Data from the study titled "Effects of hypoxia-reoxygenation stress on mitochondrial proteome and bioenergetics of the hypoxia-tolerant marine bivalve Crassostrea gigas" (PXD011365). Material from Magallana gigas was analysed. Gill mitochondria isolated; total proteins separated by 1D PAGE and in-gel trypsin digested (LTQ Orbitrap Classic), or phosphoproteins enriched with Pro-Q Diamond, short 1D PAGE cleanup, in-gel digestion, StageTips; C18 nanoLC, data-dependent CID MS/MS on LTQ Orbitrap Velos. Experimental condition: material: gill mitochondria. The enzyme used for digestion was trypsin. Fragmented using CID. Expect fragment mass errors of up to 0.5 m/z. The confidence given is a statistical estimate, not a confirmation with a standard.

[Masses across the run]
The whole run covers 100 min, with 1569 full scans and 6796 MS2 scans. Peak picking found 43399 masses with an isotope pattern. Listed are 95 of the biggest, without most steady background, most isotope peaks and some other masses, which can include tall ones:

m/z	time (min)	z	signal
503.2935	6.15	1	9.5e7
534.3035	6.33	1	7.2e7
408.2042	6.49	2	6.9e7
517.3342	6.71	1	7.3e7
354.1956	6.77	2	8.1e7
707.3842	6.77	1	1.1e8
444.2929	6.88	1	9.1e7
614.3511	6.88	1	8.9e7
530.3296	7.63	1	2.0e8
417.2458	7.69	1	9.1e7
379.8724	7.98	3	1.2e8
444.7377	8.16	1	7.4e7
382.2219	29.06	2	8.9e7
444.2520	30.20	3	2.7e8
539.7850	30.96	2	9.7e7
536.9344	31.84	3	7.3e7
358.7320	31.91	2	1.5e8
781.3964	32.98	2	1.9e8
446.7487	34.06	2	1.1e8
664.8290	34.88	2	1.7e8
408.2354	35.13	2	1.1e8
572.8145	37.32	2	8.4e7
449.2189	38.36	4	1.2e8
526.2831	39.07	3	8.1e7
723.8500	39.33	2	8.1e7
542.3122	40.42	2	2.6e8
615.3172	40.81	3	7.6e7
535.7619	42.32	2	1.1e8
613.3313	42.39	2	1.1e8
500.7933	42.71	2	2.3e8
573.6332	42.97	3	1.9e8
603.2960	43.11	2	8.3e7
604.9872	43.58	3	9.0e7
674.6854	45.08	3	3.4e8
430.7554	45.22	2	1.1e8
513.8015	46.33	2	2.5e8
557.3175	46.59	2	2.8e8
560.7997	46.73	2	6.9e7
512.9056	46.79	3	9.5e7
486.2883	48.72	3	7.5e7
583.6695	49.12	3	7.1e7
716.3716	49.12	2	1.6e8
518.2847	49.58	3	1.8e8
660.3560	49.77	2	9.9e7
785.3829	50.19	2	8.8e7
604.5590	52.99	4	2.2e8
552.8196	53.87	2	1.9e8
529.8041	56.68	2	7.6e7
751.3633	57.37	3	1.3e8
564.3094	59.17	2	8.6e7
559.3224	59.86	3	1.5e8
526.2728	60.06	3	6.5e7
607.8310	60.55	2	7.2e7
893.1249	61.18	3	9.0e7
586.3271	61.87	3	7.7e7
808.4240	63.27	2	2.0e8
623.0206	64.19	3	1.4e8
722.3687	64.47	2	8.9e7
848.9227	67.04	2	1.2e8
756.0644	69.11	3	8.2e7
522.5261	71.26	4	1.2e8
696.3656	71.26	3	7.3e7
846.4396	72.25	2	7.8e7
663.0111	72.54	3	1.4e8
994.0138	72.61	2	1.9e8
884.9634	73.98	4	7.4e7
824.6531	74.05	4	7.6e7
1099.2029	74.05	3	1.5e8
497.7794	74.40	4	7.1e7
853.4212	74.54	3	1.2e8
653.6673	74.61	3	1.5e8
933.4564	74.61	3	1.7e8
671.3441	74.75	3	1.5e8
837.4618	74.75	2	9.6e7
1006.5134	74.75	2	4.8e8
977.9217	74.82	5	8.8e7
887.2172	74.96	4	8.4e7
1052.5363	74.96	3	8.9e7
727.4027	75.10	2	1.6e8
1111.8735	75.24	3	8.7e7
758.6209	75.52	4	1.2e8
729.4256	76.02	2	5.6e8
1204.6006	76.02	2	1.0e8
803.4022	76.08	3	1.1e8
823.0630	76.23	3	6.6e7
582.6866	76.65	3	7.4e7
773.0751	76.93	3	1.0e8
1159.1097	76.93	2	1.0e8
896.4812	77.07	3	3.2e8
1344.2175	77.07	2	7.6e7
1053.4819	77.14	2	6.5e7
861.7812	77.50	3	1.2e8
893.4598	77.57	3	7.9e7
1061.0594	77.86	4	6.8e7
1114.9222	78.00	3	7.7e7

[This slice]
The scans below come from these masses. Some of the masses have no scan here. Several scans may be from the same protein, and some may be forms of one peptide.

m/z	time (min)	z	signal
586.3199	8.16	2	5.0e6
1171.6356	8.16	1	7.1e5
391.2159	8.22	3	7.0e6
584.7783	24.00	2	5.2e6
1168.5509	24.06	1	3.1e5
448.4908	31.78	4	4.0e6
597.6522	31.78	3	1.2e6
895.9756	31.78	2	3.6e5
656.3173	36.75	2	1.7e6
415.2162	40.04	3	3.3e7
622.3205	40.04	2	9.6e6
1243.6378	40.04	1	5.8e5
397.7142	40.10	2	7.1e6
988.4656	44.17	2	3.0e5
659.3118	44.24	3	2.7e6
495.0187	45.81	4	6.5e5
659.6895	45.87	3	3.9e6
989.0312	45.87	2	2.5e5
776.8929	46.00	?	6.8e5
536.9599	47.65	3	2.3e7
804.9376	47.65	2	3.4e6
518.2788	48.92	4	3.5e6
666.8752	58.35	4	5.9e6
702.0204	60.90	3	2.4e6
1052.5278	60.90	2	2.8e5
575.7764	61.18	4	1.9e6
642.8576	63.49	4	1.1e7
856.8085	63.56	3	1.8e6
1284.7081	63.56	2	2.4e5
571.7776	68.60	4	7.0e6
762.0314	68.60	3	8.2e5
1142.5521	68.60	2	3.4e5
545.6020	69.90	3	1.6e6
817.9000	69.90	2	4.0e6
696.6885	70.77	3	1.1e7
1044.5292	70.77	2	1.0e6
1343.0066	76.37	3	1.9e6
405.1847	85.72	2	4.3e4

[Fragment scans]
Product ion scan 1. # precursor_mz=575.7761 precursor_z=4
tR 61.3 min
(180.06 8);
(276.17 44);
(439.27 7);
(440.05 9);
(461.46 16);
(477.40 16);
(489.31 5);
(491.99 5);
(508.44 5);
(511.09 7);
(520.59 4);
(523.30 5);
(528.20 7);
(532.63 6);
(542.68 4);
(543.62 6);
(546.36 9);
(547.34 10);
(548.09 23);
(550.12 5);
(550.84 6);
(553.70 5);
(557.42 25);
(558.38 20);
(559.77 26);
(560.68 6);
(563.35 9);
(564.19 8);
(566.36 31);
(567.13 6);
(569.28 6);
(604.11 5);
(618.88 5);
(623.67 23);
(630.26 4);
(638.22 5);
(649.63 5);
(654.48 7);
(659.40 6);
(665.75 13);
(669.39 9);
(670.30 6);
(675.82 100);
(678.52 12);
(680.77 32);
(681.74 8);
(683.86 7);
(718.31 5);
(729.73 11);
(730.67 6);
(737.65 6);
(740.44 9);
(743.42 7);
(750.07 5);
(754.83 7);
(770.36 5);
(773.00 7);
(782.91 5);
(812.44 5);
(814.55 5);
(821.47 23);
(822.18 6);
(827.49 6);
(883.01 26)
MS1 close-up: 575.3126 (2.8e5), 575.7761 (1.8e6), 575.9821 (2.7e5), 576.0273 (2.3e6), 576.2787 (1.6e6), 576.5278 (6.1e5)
Labelled peaks: {"y2 +TR": 276.17, "y6": 770.36, "y7 +G": 827.49, "y13+++": 477.40, "y14++ +D": 773.00, "y15++ +P": 821.47, "y15+++": 548.09, "y19+++": 680.77, "b5": 546.36, "b6 +L": 659.40, "b19+++": 675.82}
Peptide: IM[+15.9949]GLDLPDGGHLTHGFMTDTR
Reliability: 0.99
Source protein: Serine hydroxymethyltransferase (CGI_10008707, K1QCY0, Magallana gigas)

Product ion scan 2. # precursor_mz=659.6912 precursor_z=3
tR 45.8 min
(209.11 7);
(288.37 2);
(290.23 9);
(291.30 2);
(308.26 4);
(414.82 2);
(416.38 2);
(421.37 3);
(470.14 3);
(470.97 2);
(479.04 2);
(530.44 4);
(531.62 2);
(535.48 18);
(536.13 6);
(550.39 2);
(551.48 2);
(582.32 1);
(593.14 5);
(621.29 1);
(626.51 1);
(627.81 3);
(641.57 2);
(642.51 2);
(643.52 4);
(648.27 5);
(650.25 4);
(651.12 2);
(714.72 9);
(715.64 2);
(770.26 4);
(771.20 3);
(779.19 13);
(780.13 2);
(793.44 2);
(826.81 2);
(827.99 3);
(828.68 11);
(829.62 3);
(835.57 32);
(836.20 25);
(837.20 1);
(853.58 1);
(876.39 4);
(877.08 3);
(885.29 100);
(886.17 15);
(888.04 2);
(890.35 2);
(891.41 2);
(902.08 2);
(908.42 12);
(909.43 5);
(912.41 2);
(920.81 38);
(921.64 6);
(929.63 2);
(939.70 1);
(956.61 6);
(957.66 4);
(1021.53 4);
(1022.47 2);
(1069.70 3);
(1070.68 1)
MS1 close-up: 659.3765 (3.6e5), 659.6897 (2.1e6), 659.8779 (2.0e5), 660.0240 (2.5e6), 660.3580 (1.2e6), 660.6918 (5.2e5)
Labelled peaks: {"y2 +LR": 288.37, "y4 +NK": 530.44, "y5 +I": 643.52, "y7 +GQ": 828.68, "y8 +Q": 956.61, "y8++": 479.04, "y9 +I": 1069.70, "y9++": 535.48, "y10++ +D": 593.14, "y12++ +NE": 714.72, "y13++ +E": 779.19, "y14++ +I": 835.57, "y15++ +V": 885.29, "y16++ +A": 920.81, "b2 +HA": 209.11, "b3 +V": 308.26, "b4 +I": 421.37, "b7 +ENE": 793.44, "b8 +D": 908.42, "b9 +I": 1021.53, "b16++": 902.08, "b3-H2O": 290.23, "y7 M+1": 829.62, "b8 M+1": 909.43, "y8 M+1": 957.66, "b9 M+1": 1022.47, "y9 M+1": 1070.68}
Peptide: HAVIENEDIQGQINKLR
Reliability: 0.99
Source protein: Serine hydroxymethyltransferase (CGI_10008707, K1QCY0, Magallana gigas)

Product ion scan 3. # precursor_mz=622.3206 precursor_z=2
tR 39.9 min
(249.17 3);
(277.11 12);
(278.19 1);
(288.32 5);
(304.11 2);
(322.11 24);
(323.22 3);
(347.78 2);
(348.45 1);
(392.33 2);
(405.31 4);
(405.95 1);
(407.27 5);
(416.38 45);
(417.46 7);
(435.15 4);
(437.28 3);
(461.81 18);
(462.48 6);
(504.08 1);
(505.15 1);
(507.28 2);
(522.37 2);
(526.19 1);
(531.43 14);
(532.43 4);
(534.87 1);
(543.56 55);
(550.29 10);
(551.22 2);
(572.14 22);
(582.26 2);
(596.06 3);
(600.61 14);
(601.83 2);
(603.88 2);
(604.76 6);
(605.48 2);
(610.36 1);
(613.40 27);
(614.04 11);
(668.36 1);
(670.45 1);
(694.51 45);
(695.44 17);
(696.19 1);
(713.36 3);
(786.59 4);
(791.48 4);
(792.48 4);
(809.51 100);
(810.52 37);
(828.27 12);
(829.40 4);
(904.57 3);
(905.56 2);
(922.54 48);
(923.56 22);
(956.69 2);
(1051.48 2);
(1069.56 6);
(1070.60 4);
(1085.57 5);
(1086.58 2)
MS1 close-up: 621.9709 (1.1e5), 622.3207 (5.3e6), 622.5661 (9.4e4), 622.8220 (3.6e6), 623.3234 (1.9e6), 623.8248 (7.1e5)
Labelled peaks: {"y2 +LR": 288.32, "y3 +K": 416.38, "y4 +D": 531.43, "y5 +Y": 694.51, "y6 +D": 809.51, "y6++": 405.31, "y7 +I": 922.54, "y7++": 461.81, "y8 +Y": 1085.57, "y8++": 543.56, "y9++ +G": 572.14, "b3 +TGY": 322.11, "b4 +I": 435.15, "b5 +D": 550.29, "b6 +Y": 713.36, "b7 +D": 828.27, "b9 +KL": 1069.56, "y6-H2O": 791.48, "y7-H2O": 904.57, "b9-H2O": 1051.48, "a4": 407.27, "a5": 522.37, "precursor-H2O++": 613.40, "y3 M+1": 417.46, "y4 M+1": 532.43, "b5 M+1": 551.22, "y6 M+1": 810.52, "b7 M+1": 829.40, "y7 M+1": 923.56, "b9 M+1": 1070.60, "y8 M+1": 1086.58}
Peptide: TGYIDYDKLR
Reliability: 0.99
Source protein: Serine hydroxymethyltransferase (CGI_10008707, K1QCY0, Magallana gigas)

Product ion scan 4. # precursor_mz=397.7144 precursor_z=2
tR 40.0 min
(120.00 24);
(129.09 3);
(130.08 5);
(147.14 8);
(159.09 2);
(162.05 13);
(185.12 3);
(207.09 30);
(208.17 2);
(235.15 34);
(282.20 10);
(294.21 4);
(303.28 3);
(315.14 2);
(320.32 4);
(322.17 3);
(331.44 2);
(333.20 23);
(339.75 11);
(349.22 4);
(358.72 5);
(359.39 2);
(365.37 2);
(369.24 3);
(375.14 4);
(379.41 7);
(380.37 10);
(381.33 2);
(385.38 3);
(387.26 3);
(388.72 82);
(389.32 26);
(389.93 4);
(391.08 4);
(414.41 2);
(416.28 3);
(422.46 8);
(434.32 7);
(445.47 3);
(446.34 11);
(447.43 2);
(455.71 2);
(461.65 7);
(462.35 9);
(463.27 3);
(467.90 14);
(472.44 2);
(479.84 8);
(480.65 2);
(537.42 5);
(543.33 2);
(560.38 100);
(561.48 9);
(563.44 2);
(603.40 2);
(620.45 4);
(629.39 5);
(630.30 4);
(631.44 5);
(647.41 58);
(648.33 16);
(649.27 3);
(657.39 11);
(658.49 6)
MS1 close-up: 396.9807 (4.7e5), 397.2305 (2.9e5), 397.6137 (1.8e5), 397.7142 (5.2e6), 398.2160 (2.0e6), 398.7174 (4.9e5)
Labelled peaks: -
Peptide: not identified

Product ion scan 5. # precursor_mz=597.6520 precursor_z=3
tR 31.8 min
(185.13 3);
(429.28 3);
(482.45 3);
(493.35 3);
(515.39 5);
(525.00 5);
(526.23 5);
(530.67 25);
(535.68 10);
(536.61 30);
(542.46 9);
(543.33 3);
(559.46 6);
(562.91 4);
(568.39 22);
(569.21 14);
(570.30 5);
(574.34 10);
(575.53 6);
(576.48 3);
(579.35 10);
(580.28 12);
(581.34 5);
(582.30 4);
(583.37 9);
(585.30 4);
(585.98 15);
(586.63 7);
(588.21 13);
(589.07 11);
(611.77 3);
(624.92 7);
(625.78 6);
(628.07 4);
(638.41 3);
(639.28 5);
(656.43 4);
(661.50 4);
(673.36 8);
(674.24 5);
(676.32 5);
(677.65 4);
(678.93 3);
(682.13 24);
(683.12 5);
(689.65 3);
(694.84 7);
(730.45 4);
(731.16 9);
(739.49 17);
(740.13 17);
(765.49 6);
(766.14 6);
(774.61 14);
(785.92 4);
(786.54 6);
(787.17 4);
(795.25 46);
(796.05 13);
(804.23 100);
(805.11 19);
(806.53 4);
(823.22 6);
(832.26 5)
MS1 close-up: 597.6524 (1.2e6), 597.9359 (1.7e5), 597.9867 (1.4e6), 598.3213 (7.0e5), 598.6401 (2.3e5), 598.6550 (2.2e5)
Labelled peaks: {"y5": 515.39, "y8 +GPH": 806.53, "y11++ +SNK": 568.39, "y12++ +I": 624.92, "y13++ +N": 682.13, "y14++ +D": 739.49, "y15++ +E": 804.23, "y15+++": 536.61, "y16+++ +I": 574.34, "b2 +AI": 185.13, "b6": 656.43, "b15++": 774.61}
Peptide: AIEDNISNKGPHGLTPK
Reliability: 0.99
Source protein: transketolase (CGI_10028694, K1RBC9, Magallana gigas)

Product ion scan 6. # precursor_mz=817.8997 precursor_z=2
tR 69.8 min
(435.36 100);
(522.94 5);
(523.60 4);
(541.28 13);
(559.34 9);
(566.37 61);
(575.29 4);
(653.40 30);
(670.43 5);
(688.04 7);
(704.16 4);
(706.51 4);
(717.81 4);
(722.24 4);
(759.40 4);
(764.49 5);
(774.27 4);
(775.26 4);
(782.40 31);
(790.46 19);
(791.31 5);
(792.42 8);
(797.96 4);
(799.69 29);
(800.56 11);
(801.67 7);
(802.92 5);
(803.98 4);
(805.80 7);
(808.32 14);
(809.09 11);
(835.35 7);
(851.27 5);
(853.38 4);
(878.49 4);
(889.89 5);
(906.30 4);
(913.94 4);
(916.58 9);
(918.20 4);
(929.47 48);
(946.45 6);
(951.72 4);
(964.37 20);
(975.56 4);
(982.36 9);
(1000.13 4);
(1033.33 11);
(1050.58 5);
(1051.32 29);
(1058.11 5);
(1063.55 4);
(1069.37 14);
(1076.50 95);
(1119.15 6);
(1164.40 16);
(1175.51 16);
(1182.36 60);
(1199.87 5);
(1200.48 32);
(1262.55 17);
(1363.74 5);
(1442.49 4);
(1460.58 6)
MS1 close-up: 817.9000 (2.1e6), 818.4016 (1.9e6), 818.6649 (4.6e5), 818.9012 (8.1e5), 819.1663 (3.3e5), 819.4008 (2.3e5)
Labelled peaks: {"y3 +PYR": 435.36, "y4 +M": 566.37, "y5 +S": 653.40, "y6 +E": 782.40, "y7 +F": 929.47, "y8 +F": 1076.50, "y9 +V": 1175.51, "y10 +S": 1262.55, "y11 +T": 1363.74, "y12++ +A": 717.81, "b6": 559.34, "b7 +F": 706.51, "b8 +F": 853.38, "b9 +E": 982.36, "b10 +S": 1069.37, "b11 +M": 1200.48, "b13 +PY": 1460.58, "y6-H2O": 764.49, "b6-H2O": 541.28, "b8-H2O": 835.35, "b9-H2O": 964.37}
Peptide: ISATSVFFESMPYR
Reliability: 0.99
Source protein: Serine hydroxymethyltransferase (CGI_10008707, K1QCY0, Magallana gigas)

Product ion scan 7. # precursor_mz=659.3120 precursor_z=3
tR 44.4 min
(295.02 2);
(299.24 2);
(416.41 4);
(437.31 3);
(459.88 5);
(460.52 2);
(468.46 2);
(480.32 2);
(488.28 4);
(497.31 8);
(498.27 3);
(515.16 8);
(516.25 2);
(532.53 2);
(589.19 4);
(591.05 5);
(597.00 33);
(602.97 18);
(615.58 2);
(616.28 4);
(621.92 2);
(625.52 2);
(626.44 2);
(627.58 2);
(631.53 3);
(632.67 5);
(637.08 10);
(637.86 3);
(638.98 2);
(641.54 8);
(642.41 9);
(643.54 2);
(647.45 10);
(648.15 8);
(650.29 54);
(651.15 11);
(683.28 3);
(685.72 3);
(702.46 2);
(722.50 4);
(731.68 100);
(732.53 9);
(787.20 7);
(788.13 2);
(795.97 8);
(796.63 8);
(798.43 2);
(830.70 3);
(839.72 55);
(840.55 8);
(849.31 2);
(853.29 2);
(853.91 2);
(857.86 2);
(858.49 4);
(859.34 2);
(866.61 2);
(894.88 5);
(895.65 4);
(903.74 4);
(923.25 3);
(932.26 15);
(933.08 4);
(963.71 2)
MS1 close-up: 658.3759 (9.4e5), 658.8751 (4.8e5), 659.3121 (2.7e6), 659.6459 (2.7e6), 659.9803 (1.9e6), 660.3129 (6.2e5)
Labelled peaks: {"y3 +VYR": 437.31, "y5 +MD": 683.28, "y12++": 731.68, "y13++ +E": 795.97, "y14++ +S": 839.72, "y15+++ +Q": 602.97, "y16++ +G": 932.26, "b5": 515.16, "b12++": 647.45, "b5-H2O": 497.31, "b5 M+1": 516.25}
Peptide: LGQSEPTSLQHDMDVYR
Reliability: 0.99
Source protein: transketolase (CGI_10028694, K1RBC9, Magallana gigas)

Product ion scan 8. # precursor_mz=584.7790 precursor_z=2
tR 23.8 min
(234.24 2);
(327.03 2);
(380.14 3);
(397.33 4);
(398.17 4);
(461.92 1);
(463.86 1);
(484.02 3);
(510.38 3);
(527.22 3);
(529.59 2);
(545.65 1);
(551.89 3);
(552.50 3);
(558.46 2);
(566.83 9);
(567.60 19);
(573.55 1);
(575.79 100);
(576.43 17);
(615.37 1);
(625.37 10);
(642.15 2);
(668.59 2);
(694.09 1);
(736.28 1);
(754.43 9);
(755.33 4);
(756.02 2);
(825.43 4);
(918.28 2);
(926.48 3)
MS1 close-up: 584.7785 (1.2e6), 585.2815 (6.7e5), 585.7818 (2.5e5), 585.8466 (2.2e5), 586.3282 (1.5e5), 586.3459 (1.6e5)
Labelled peaks: {"y2 +SK": 234.24, "y4 +LY": 510.38, "y5 +D": 625.37, "y6 +E": 754.43, "y7 +A": 825.43, "y8 +T": 926.48, "b4-NH3": 398.17, "b5-NH3": 527.22, "precursor-H2O++": 575.79}
Peptide: QNTAEDLYSK
Reliability: 0.99
Source protein: Rab GDP dissociation inhibitor (CGI_10028701, K1S151, Magallana gigas)

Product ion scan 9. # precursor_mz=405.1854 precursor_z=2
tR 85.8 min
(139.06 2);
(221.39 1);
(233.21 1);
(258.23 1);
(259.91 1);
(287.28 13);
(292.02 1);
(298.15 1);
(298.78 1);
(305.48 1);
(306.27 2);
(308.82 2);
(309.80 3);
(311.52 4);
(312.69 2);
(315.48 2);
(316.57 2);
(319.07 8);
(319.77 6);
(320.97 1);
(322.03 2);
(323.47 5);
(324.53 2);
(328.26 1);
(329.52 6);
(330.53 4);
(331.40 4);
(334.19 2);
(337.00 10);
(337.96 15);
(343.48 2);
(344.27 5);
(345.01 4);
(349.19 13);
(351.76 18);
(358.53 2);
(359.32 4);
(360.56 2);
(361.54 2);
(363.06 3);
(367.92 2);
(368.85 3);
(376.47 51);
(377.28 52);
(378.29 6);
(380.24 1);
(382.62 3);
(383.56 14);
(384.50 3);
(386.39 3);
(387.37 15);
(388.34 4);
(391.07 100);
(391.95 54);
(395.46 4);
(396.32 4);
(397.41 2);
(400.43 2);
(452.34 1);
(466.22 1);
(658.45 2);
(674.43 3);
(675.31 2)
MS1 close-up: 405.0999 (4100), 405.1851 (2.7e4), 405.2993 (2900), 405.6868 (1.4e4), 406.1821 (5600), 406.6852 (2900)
Labelled peaks: -
Peptide: no peptide assigned

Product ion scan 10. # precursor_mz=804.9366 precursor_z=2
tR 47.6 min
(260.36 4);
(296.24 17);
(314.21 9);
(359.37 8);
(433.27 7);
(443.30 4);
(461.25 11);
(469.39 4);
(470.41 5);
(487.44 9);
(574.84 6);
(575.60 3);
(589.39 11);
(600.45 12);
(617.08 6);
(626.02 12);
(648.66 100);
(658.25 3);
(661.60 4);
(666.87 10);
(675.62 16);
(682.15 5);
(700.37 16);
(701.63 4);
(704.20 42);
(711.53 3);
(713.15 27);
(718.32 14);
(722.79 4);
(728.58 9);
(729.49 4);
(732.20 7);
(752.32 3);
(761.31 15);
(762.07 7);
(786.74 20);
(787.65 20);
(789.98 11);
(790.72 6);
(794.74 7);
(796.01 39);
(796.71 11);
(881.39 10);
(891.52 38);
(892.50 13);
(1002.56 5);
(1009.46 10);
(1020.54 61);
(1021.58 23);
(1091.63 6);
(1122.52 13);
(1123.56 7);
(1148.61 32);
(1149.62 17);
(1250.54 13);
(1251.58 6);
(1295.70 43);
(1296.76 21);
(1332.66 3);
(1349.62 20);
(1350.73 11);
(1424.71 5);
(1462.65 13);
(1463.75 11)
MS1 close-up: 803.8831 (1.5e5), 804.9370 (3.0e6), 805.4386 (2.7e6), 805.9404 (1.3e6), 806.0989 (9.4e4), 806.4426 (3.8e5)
Labelled peaks: {"y2 +IK": 260.36, "y3 +V": 359.37, "y4 +Q": 487.44, "y5 +L": 600.45, "y6 +Q": 728.58, "y7 +Y": 891.52, "y8 +E": 1020.54, "y9 +K": 1148.61, "y9++": 574.84, "y10 +F": 1295.70, "y10++": 648.66, "y11 +E": 1424.71, "y11++": 713.15, "y12++ +P": 761.31, "b3 +SPE": 314.21, "b4 +F": 461.25, "b5 +K": 589.39, "b6 +E": 718.32, "b7 +Y": 881.39, "b8 +Q": 1009.46, "b9 +L": 1122.52, "b10 +Q": 1250.54, "b10++": 626.02, "b11 +V": 1349.62, "b12 +I": 1462.65, "y4-H2O": 469.39, "y4-NH3": 470.41, "y6-NH3": 711.53, "y8-H2O": 1002.56, "b3-H2O": 296.24, "b4-H2O": 443.30, "b6-H2O": 700.37, "b11-NH3": 1332.66, "a4": 433.27, "precursor-H2O++": 796.01, "precursor-NH3++": 796.71, "y6 M+1": 729.49, "y7 M+1": 892.50, "y8 M+1": 1021.58, "b9 M+1": 1123.56, "y9 M+1": 1149.62, "b10 M+1": 1251.58, "y10 M+1": 1296.76, "b11 M+1": 1350.73, "b12 M+1": 1463.75}
Peptide: SPEFKEYQLQVIK
Reliability: 0.99
Source protein: Serine hydroxymethyltransferase (CGI_10008707, K1QCY0, Magallana gigas)

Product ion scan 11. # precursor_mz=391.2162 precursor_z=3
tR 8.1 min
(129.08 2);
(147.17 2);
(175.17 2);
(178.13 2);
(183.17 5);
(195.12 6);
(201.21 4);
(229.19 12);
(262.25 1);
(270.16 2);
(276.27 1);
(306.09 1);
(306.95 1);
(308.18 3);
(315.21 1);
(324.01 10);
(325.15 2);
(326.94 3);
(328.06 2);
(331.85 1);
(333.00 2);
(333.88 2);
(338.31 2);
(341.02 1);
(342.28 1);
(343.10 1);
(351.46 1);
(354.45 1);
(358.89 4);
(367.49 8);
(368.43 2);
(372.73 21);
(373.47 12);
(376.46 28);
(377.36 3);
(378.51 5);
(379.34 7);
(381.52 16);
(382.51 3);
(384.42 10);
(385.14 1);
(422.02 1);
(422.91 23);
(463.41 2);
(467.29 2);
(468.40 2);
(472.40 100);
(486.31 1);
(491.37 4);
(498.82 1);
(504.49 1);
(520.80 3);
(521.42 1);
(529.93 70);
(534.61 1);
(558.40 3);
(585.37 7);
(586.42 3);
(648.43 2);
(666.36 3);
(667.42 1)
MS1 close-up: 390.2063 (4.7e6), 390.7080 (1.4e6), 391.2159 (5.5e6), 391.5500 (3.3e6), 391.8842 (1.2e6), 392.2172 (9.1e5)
Labelled peaks: {"y6": 558.40, "y8++ +AK": 379.34, "y9++ +S": 422.91, "y10++ +V": 472.40, "y11++ +D": 529.93, "b2 +ID": 229.19}
Peptide: IDVSAKGDAPAK
Reliability: 0.90
Competing matches: LDRNSSARPR, probability 0.05
More than one peptide fits the precursor and some of the fragments.
Source protein: Dihydrolipoyllysine-residue succinyltransferase component of 2-oxoglutarate dehydrogenase complex, mitochondrial (A0A8W8I7C5, Magallana gigas)

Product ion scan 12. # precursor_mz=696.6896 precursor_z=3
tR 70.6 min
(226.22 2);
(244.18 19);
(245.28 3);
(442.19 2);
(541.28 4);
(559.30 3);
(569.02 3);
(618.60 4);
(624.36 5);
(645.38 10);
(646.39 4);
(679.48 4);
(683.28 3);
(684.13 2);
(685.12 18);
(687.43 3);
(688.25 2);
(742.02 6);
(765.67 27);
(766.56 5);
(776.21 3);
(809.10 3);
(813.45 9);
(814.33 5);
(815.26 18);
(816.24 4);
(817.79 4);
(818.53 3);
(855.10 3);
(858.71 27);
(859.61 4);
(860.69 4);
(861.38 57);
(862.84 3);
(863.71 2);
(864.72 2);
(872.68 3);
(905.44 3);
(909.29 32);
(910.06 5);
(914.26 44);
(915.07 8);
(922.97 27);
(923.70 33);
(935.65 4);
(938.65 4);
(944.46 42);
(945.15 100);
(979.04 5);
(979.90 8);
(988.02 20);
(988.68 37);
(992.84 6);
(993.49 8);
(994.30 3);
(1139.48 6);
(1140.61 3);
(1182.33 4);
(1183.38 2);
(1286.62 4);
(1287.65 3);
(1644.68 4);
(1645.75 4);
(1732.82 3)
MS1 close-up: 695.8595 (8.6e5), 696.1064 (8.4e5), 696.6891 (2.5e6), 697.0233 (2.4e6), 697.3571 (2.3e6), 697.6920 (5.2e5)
Labelled peaks: {"y2 +PK": 244.18, "y10++": 618.60, "y12++ +FF": 765.67, "y13++ +V": 815.26, "y14++ +S": 858.71, "y15++ +T": 909.29, "y16++ +A": 944.46, "y17++ +S": 988.02, "b6": 559.30, "b14++": 809.10, "b16++ +ID": 922.97, "y2-H2O": 226.22, "y16-H2O++": 935.65, "y17-H2O++": 979.04, "y17-NH3++": 979.90, "b5-H2O": 442.19, "b6-H2O": 541.28, "b16-H2O++": 914.26}
Peptide: ISATSVFFESMPYRIDPK
Reliability: 0.99
Source protein: Serine hydroxymethyltransferase (CGI_10008707, K1QCY0, Magallana gigas)

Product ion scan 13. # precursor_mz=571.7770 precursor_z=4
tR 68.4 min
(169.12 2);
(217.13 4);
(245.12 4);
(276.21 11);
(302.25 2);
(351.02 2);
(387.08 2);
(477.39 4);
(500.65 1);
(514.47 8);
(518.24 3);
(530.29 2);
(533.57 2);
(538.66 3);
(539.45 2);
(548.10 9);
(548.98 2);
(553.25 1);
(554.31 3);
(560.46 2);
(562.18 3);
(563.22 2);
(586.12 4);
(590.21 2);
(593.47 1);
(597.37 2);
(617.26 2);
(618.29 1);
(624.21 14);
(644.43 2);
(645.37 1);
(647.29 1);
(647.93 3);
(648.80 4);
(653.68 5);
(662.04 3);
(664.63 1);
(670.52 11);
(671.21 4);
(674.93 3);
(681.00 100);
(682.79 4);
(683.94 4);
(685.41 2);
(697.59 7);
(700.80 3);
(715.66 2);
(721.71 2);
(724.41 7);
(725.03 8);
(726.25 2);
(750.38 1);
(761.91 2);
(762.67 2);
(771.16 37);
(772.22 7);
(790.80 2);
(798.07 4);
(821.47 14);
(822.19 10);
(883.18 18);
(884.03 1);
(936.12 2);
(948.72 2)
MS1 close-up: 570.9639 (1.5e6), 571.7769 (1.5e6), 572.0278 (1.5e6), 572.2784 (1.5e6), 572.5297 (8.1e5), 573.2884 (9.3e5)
Compared with scan 1, the neutral mass is about 16.00 Da lighter. Shared peaks include scan 1's y2, y15++, y15+++ and y19+++. Shifted by that mass, divided by the ion's charge: that scan's b19+++ to 670.52.
Labelled peaks: {"y2 +TR": 276.21, "y15++": 821.47, "y15+++": 548.10, "y17+++ +DL": 624.21, "y19+++ +GL": 681.00, "b2 +IM": 245.12, "b19+++": 670.52, "a2": 217.13}
Peptide: IMGLDLPDGGHLTHGFMTDTR
Reliability: 0.95
Source protein: Serine hydroxymethyltransferase (CGI_10008707, K1QCY0, Magallana gigas)

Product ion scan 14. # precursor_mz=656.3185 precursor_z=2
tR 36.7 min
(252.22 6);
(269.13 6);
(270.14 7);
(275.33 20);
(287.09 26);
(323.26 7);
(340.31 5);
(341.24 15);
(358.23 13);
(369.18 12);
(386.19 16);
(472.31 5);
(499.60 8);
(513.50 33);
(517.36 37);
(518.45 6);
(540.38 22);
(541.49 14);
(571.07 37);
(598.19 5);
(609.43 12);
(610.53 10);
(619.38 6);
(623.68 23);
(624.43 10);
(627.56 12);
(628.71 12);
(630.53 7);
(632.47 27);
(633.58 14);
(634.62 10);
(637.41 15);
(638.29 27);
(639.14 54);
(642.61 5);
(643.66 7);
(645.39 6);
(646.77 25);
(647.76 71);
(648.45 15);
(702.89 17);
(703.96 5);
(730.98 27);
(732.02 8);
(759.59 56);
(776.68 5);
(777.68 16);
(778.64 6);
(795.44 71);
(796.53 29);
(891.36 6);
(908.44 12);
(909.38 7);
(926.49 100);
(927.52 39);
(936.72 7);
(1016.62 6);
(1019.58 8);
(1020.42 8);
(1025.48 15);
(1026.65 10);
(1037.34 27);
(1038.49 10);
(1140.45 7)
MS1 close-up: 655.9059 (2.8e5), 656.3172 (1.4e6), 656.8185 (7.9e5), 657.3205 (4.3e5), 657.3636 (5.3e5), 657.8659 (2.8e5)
Labelled peaks: {"y2 +KK": 275.33, "y4 +LE": 517.36, "y5 +D": 632.47, "y6 +Y": 795.44, "y7 +M": 926.49, "y8 +V": 1025.48, "y8++": 513.50, "y9 +D": 1140.45, "y9++": 571.07, "b3 +GND": 287.09, "b4 +V": 386.19, "b8": 908.44, "b9 +E": 1037.34, "b3-H2O": 269.13, "b3-NH3": 270.14, "b4-NH3": 369.18, "b8-NH3": 891.36, "b9-H2O": 1019.58, "a4": 358.23, "precursor-H2O++": 647.76, "y4 M+1": 518.45, "y5 M+1": 633.58, "y6 M+1": 796.53, "y7 M+1": 927.52, "y8 M+1": 1026.65, "b9 M+1": 1038.49}
Peptide: GNDVMYDLEKK
Reliability: 0.99
Source protein: Serine hydroxymethyltransferase (CGI_10008707, K1QCY0, Magallana gigas)

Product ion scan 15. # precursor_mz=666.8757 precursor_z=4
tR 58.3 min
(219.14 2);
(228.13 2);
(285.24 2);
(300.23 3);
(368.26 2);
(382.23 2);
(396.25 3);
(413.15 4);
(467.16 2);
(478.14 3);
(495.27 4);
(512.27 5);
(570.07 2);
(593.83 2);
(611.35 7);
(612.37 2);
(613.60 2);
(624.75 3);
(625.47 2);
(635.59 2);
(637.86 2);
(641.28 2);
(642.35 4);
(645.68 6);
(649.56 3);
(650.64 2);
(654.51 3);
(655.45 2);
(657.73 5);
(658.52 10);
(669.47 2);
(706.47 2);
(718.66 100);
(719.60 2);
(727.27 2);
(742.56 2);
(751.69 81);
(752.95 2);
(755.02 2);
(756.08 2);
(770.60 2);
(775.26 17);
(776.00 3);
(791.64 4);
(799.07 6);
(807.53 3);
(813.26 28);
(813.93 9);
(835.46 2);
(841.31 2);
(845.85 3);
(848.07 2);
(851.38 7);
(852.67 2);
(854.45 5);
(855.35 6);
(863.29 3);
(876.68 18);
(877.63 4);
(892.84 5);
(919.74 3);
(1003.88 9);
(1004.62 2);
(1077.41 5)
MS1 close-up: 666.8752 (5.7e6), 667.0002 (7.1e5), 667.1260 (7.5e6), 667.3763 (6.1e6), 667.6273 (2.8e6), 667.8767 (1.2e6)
Labelled peaks: {"y15++": 770.60, "y16++ +G": 799.07, "y18++ +LQ": 919.74, "y20++ +PA": 1003.88, "y21+++ +F": 718.66, "y22+++ +V": 751.69, "y23+++ +A": 775.26, "y24+++ +N": 813.26, "b2 +IN": 228.13, "b4 +NA": 413.15, "b5 +V": 512.27, "b6-H2O": 641.28, "b6-NH3": 642.35}
Peptide: INNAVFPALQGGPHQHQIGALAVALK
Reliability: 0.99
Source protein: Serine hydroxymethyltransferase (CGI_10008707, K1QCY0, Magallana gigas)

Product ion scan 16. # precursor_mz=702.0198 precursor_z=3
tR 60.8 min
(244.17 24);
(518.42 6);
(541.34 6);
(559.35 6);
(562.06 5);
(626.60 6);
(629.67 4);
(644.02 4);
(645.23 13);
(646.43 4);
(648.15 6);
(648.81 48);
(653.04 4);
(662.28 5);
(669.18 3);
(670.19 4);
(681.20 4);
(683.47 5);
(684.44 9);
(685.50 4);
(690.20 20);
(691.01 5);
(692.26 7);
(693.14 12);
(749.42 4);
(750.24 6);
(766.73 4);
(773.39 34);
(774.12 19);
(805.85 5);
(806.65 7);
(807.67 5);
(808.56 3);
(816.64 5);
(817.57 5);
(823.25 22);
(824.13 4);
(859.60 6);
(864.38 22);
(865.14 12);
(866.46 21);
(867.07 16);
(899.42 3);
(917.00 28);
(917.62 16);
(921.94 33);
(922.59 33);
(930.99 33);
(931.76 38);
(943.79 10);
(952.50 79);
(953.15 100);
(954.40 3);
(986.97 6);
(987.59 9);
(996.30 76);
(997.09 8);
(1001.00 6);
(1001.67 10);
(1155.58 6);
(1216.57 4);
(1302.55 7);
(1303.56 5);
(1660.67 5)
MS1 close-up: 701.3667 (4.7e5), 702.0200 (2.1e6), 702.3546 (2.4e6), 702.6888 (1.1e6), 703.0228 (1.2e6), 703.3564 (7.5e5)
Relative to scan 12, this peptide measures about 15.99 Da heavier. Recurring here: that scan's b6 and y2. Shifted by that mass, divided by the ion's charge: that scan's b16++ to 930.99, y10++ to 626.60, y12++ to 773.39, y13++ to 823.25, y14++ to 866.46.
Labelled peaks: {"y2 +PK": 244.17, "y8++": 518.42, "y9++ +S": 562.06, "y10++ +E": 626.60, "y12++ +FF": 773.39, "y13++ +V": 823.25, "y14++ +S": 866.46, "y15++ +T": 917.00, "y16++ +A": 952.50, "y17++ +S": 996.30, "b6": 559.35, "b11": 1216.57, "b16++": 930.99, "y17-H2O++": 986.97, "b6-H2O": 541.34, "b15-H2O++": 864.38, "b16-H2O++": 921.94, "y16-H2O++ or y16-NH3++": 943.79}
Peptide: ISATSVFFESM[+15.9949]PYRIDPK
Reliability: 0.99
Source protein: Serine hydroxymethyltransferase (CGI_10008707, K1QCY0, Magallana gigas)

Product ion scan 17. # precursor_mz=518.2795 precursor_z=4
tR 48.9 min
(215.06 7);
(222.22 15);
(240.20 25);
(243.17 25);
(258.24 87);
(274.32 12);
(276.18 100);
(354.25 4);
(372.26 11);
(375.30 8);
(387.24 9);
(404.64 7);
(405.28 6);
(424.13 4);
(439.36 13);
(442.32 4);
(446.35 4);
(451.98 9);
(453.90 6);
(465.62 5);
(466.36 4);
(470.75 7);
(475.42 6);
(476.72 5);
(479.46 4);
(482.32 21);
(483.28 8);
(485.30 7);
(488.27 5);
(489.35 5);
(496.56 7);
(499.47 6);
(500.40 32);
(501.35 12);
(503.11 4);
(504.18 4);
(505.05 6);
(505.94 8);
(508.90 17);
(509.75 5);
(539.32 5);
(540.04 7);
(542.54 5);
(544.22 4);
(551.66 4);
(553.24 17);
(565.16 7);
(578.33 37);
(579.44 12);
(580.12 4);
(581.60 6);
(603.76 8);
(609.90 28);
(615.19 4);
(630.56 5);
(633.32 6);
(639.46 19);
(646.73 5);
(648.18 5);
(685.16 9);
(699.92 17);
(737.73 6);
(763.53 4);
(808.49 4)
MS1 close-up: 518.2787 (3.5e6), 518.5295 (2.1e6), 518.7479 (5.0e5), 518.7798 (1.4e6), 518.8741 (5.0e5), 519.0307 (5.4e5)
Labelled peaks: -
Peptide: no peptide assigned

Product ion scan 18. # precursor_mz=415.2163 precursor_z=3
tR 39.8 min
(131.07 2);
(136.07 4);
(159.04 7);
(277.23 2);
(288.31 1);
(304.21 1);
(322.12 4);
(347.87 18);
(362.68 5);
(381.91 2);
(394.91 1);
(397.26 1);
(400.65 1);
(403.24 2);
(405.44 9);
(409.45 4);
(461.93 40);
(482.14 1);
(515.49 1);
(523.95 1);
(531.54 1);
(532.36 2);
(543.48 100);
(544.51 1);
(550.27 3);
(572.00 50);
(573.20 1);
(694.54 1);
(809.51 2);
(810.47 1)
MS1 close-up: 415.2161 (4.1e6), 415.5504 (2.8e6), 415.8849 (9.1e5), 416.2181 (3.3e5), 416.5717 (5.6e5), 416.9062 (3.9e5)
Same neutral mass as scan 3, at another charge and at about the same time. Recurring here: scan 3's b3, b5, y6, y6++, y7++, y8++ and y9++.
Labelled peaks: {"y5++": 347.87, "y6 +D": 809.51, "y6++": 405.44, "y7++ +I": 461.93, "y8++ +Y": 543.48, "y8+++": 362.68, "y9++ +G": 572.00, "y9+++": 381.91, "b2 +TG": 159.04, "b3 +Y": 322.12, "b5 +ID": 550.27, "precursor-H2O+++": 409.45, "Imm-Y": 136.07, "y6 M+1": 810.47}
Peptide: TGYIDYDKLR
Reliability: 0.99
Source protein: Serine hydroxymethyltransferase (CGI_10008707, K1QCY0, Magallana gigas)

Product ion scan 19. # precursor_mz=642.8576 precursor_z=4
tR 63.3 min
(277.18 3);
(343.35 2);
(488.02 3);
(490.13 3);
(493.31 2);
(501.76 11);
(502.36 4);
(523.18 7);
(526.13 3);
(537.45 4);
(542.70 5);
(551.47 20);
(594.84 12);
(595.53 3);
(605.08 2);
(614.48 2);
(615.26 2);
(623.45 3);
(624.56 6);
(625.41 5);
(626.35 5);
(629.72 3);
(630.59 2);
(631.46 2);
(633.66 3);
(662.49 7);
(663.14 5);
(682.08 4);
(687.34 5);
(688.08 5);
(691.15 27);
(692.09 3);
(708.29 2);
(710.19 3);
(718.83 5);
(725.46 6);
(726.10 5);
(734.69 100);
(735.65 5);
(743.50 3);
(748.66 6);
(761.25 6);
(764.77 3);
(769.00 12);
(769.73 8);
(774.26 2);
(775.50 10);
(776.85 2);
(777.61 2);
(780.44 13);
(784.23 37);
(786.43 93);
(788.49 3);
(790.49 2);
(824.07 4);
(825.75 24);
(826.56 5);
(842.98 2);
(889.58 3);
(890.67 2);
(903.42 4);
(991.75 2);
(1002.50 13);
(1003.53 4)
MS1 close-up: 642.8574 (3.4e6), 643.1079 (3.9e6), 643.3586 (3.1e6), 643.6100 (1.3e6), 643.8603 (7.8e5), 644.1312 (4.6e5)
Labelled peaks: {"y12++": 662.49, "y13++ +G": 691.15, "y14++ +S": 734.69, "y15++ +V": 784.23, "y22+++": 786.43, "b6": 626.35, "b8 +YN": 903.42, "b9 +V": 1002.50, "b9++": 501.76, "b11++ +VS": 594.84, "b10++ or b5-H2O": 551.47, "y22-H2O+++ or y22-NH3+++": 780.44, "b9 M+1": 1003.53}
Peptide: VLLDKGYNVVSGGTDNHLVLVDLK
Reliability: 0.99
Source protein: Serine hydroxymethyltransferase (CGI_10008707, K1QCY0, Magallana gigas)

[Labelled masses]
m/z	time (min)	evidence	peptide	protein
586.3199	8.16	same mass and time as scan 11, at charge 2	IDVSAKGDAPAK	Dihydrolipoyllysine-residue succinyltransferase component of 2-oxoglutarate dehydrogenase complex, mitochondrial (A0A8W8I7C5)
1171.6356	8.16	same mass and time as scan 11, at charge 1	IDVSAKGDAPAK	Dihydrolipoyllysine-residue succinyltransferase component of 2-oxoglutarate dehydrogenase complex, mitochondrial (A0A8W8I7C5)
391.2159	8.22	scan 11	IDVSAKGDAPAK	Dihydrolipoyllysine-residue succinyltransferase component of 2-oxoglutarate dehydrogenase complex, mitochondrial (A0A8W8I7C5)
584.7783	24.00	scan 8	QNTAEDLYSK	Rab GDP dissociation inhibitor (K1S151)
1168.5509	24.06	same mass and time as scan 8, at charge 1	QNTAEDLYSK	Rab GDP dissociation inhibitor (K1S151)
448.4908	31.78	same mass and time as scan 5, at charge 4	AIEDNISNKGPHGLTPK	transketolase (K1RBC9)
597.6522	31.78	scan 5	AIEDNISNKGPHGLTPK	transketolase (K1RBC9)
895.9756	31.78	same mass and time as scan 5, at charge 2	AIEDNISNKGPHGLTPK	transketolase (K1RBC9)
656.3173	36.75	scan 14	GNDVMYDLEKK	Serine hydroxymethyltransferase (K1QCY0)
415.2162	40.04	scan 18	TGYIDYDKLR	Serine hydroxymethyltransferase (K1QCY0)
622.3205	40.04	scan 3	TGYIDYDKLR	Serine hydroxymethyltransferase (K1QCY0)
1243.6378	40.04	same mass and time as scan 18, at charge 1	TGYIDYDKLR	Serine hydroxymethyltransferase (K1QCY0)
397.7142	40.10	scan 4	unassigned	-
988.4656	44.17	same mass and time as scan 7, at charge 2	LGQSEPTSLQHDMDVYR	transketolase (K1RBC9)
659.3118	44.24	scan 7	LGQSEPTSLQHDMDVYR	transketolase (K1RBC9)
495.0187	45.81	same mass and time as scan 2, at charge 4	HAVIENEDIQGQINKLR	Serine hydroxymethyltransferase (K1QCY0)
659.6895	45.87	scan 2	HAVIENEDIQGQINKLR	Serine hydroxymethyltransferase (K1QCY0)
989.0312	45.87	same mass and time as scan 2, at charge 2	HAVIENEDIQGQINKLR	Serine hydroxymethyltransferase (K1QCY0)
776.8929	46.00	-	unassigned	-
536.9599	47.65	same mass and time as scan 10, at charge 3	SPEFKEYQLQVIK	Serine hydroxymethyltransferase (K1QCY0)
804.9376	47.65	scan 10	SPEFKEYQLQVIK	Serine hydroxymethyltransferase (K1QCY0)
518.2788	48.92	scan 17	unassigned	-
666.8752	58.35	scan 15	INNAVFPALQGGPHQHQIGALAVALK	Serine hydroxymethyltransferase (K1QCY0)
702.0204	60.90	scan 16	ISATSVFFESM[+15.9949]PYRIDPK	Serine hydroxymethyltransferase (K1QCY0)
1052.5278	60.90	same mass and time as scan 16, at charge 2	ISATSVFFESM[+15.9949]PYRIDPK	Serine hydroxymethyltransferase (K1QCY0)
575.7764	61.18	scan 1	IM[+15.9949]GLDLPDGGHLTHGFMTDTR	Serine hydroxymethyltransferase (K1QCY0)
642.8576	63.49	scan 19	VLLDKGYNVVSGGTDNHLVLVDLK	Serine hydroxymethyltransferase (K1QCY0)
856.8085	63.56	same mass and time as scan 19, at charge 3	VLLDKGYNVVSGGTDNHLVLVDLK	Serine hydroxymethyltransferase (K1QCY0)
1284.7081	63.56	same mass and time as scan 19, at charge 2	VLLDKGYNVVSGGTDNHLVLVDLK	Serine hydroxymethyltransferase (K1QCY0)
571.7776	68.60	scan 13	IMGLDLPDGGHLTHGFMTDTR	Serine hydroxymethyltransferase (K1QCY0)
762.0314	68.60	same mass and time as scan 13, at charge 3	IMGLDLPDGGHLTHGFMTDTR	Serine hydroxymethyltransferase (K1QCY0)
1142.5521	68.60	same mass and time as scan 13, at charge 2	IMGLDLPDGGHLTHGFMTDTR	Serine hydroxymethyltransferase (K1QCY0)
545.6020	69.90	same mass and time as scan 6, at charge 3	ISATSVFFESMPYR	Serine hydroxymethyltransferase (K1QCY0)
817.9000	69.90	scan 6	ISATSVFFESMPYR	Serine hydroxymethyltransferase (K1QCY0)
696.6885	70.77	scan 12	ISATSVFFESMPYRIDPK	Serine hydroxymethyltransferase (K1QCY0)
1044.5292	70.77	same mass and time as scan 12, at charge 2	ISATSVFFESMPYRIDPK	Serine hydroxymethyltransferase (K1QCY0)
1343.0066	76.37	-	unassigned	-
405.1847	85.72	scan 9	unassigned	-

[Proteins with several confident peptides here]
- Scans 1, 2, 3, 6, 10, 12, 13, 14, 15, 16, 18 and 19: 9 peptides of Serine hydroxymethyltransferase (CGI_10008707, K1QCY0, Magallana gigas). These scans cover residues 147-167, 169-196, 289-325, 329-341, 349-372 and 455-471 of its 489 residues.
- Scans 5 and 7: 2 peptides of transketolase (CGI_10028694, K1RBC9, Magallana gigas). These scans cover residues 256-272 and 344-360 of its 695 residues.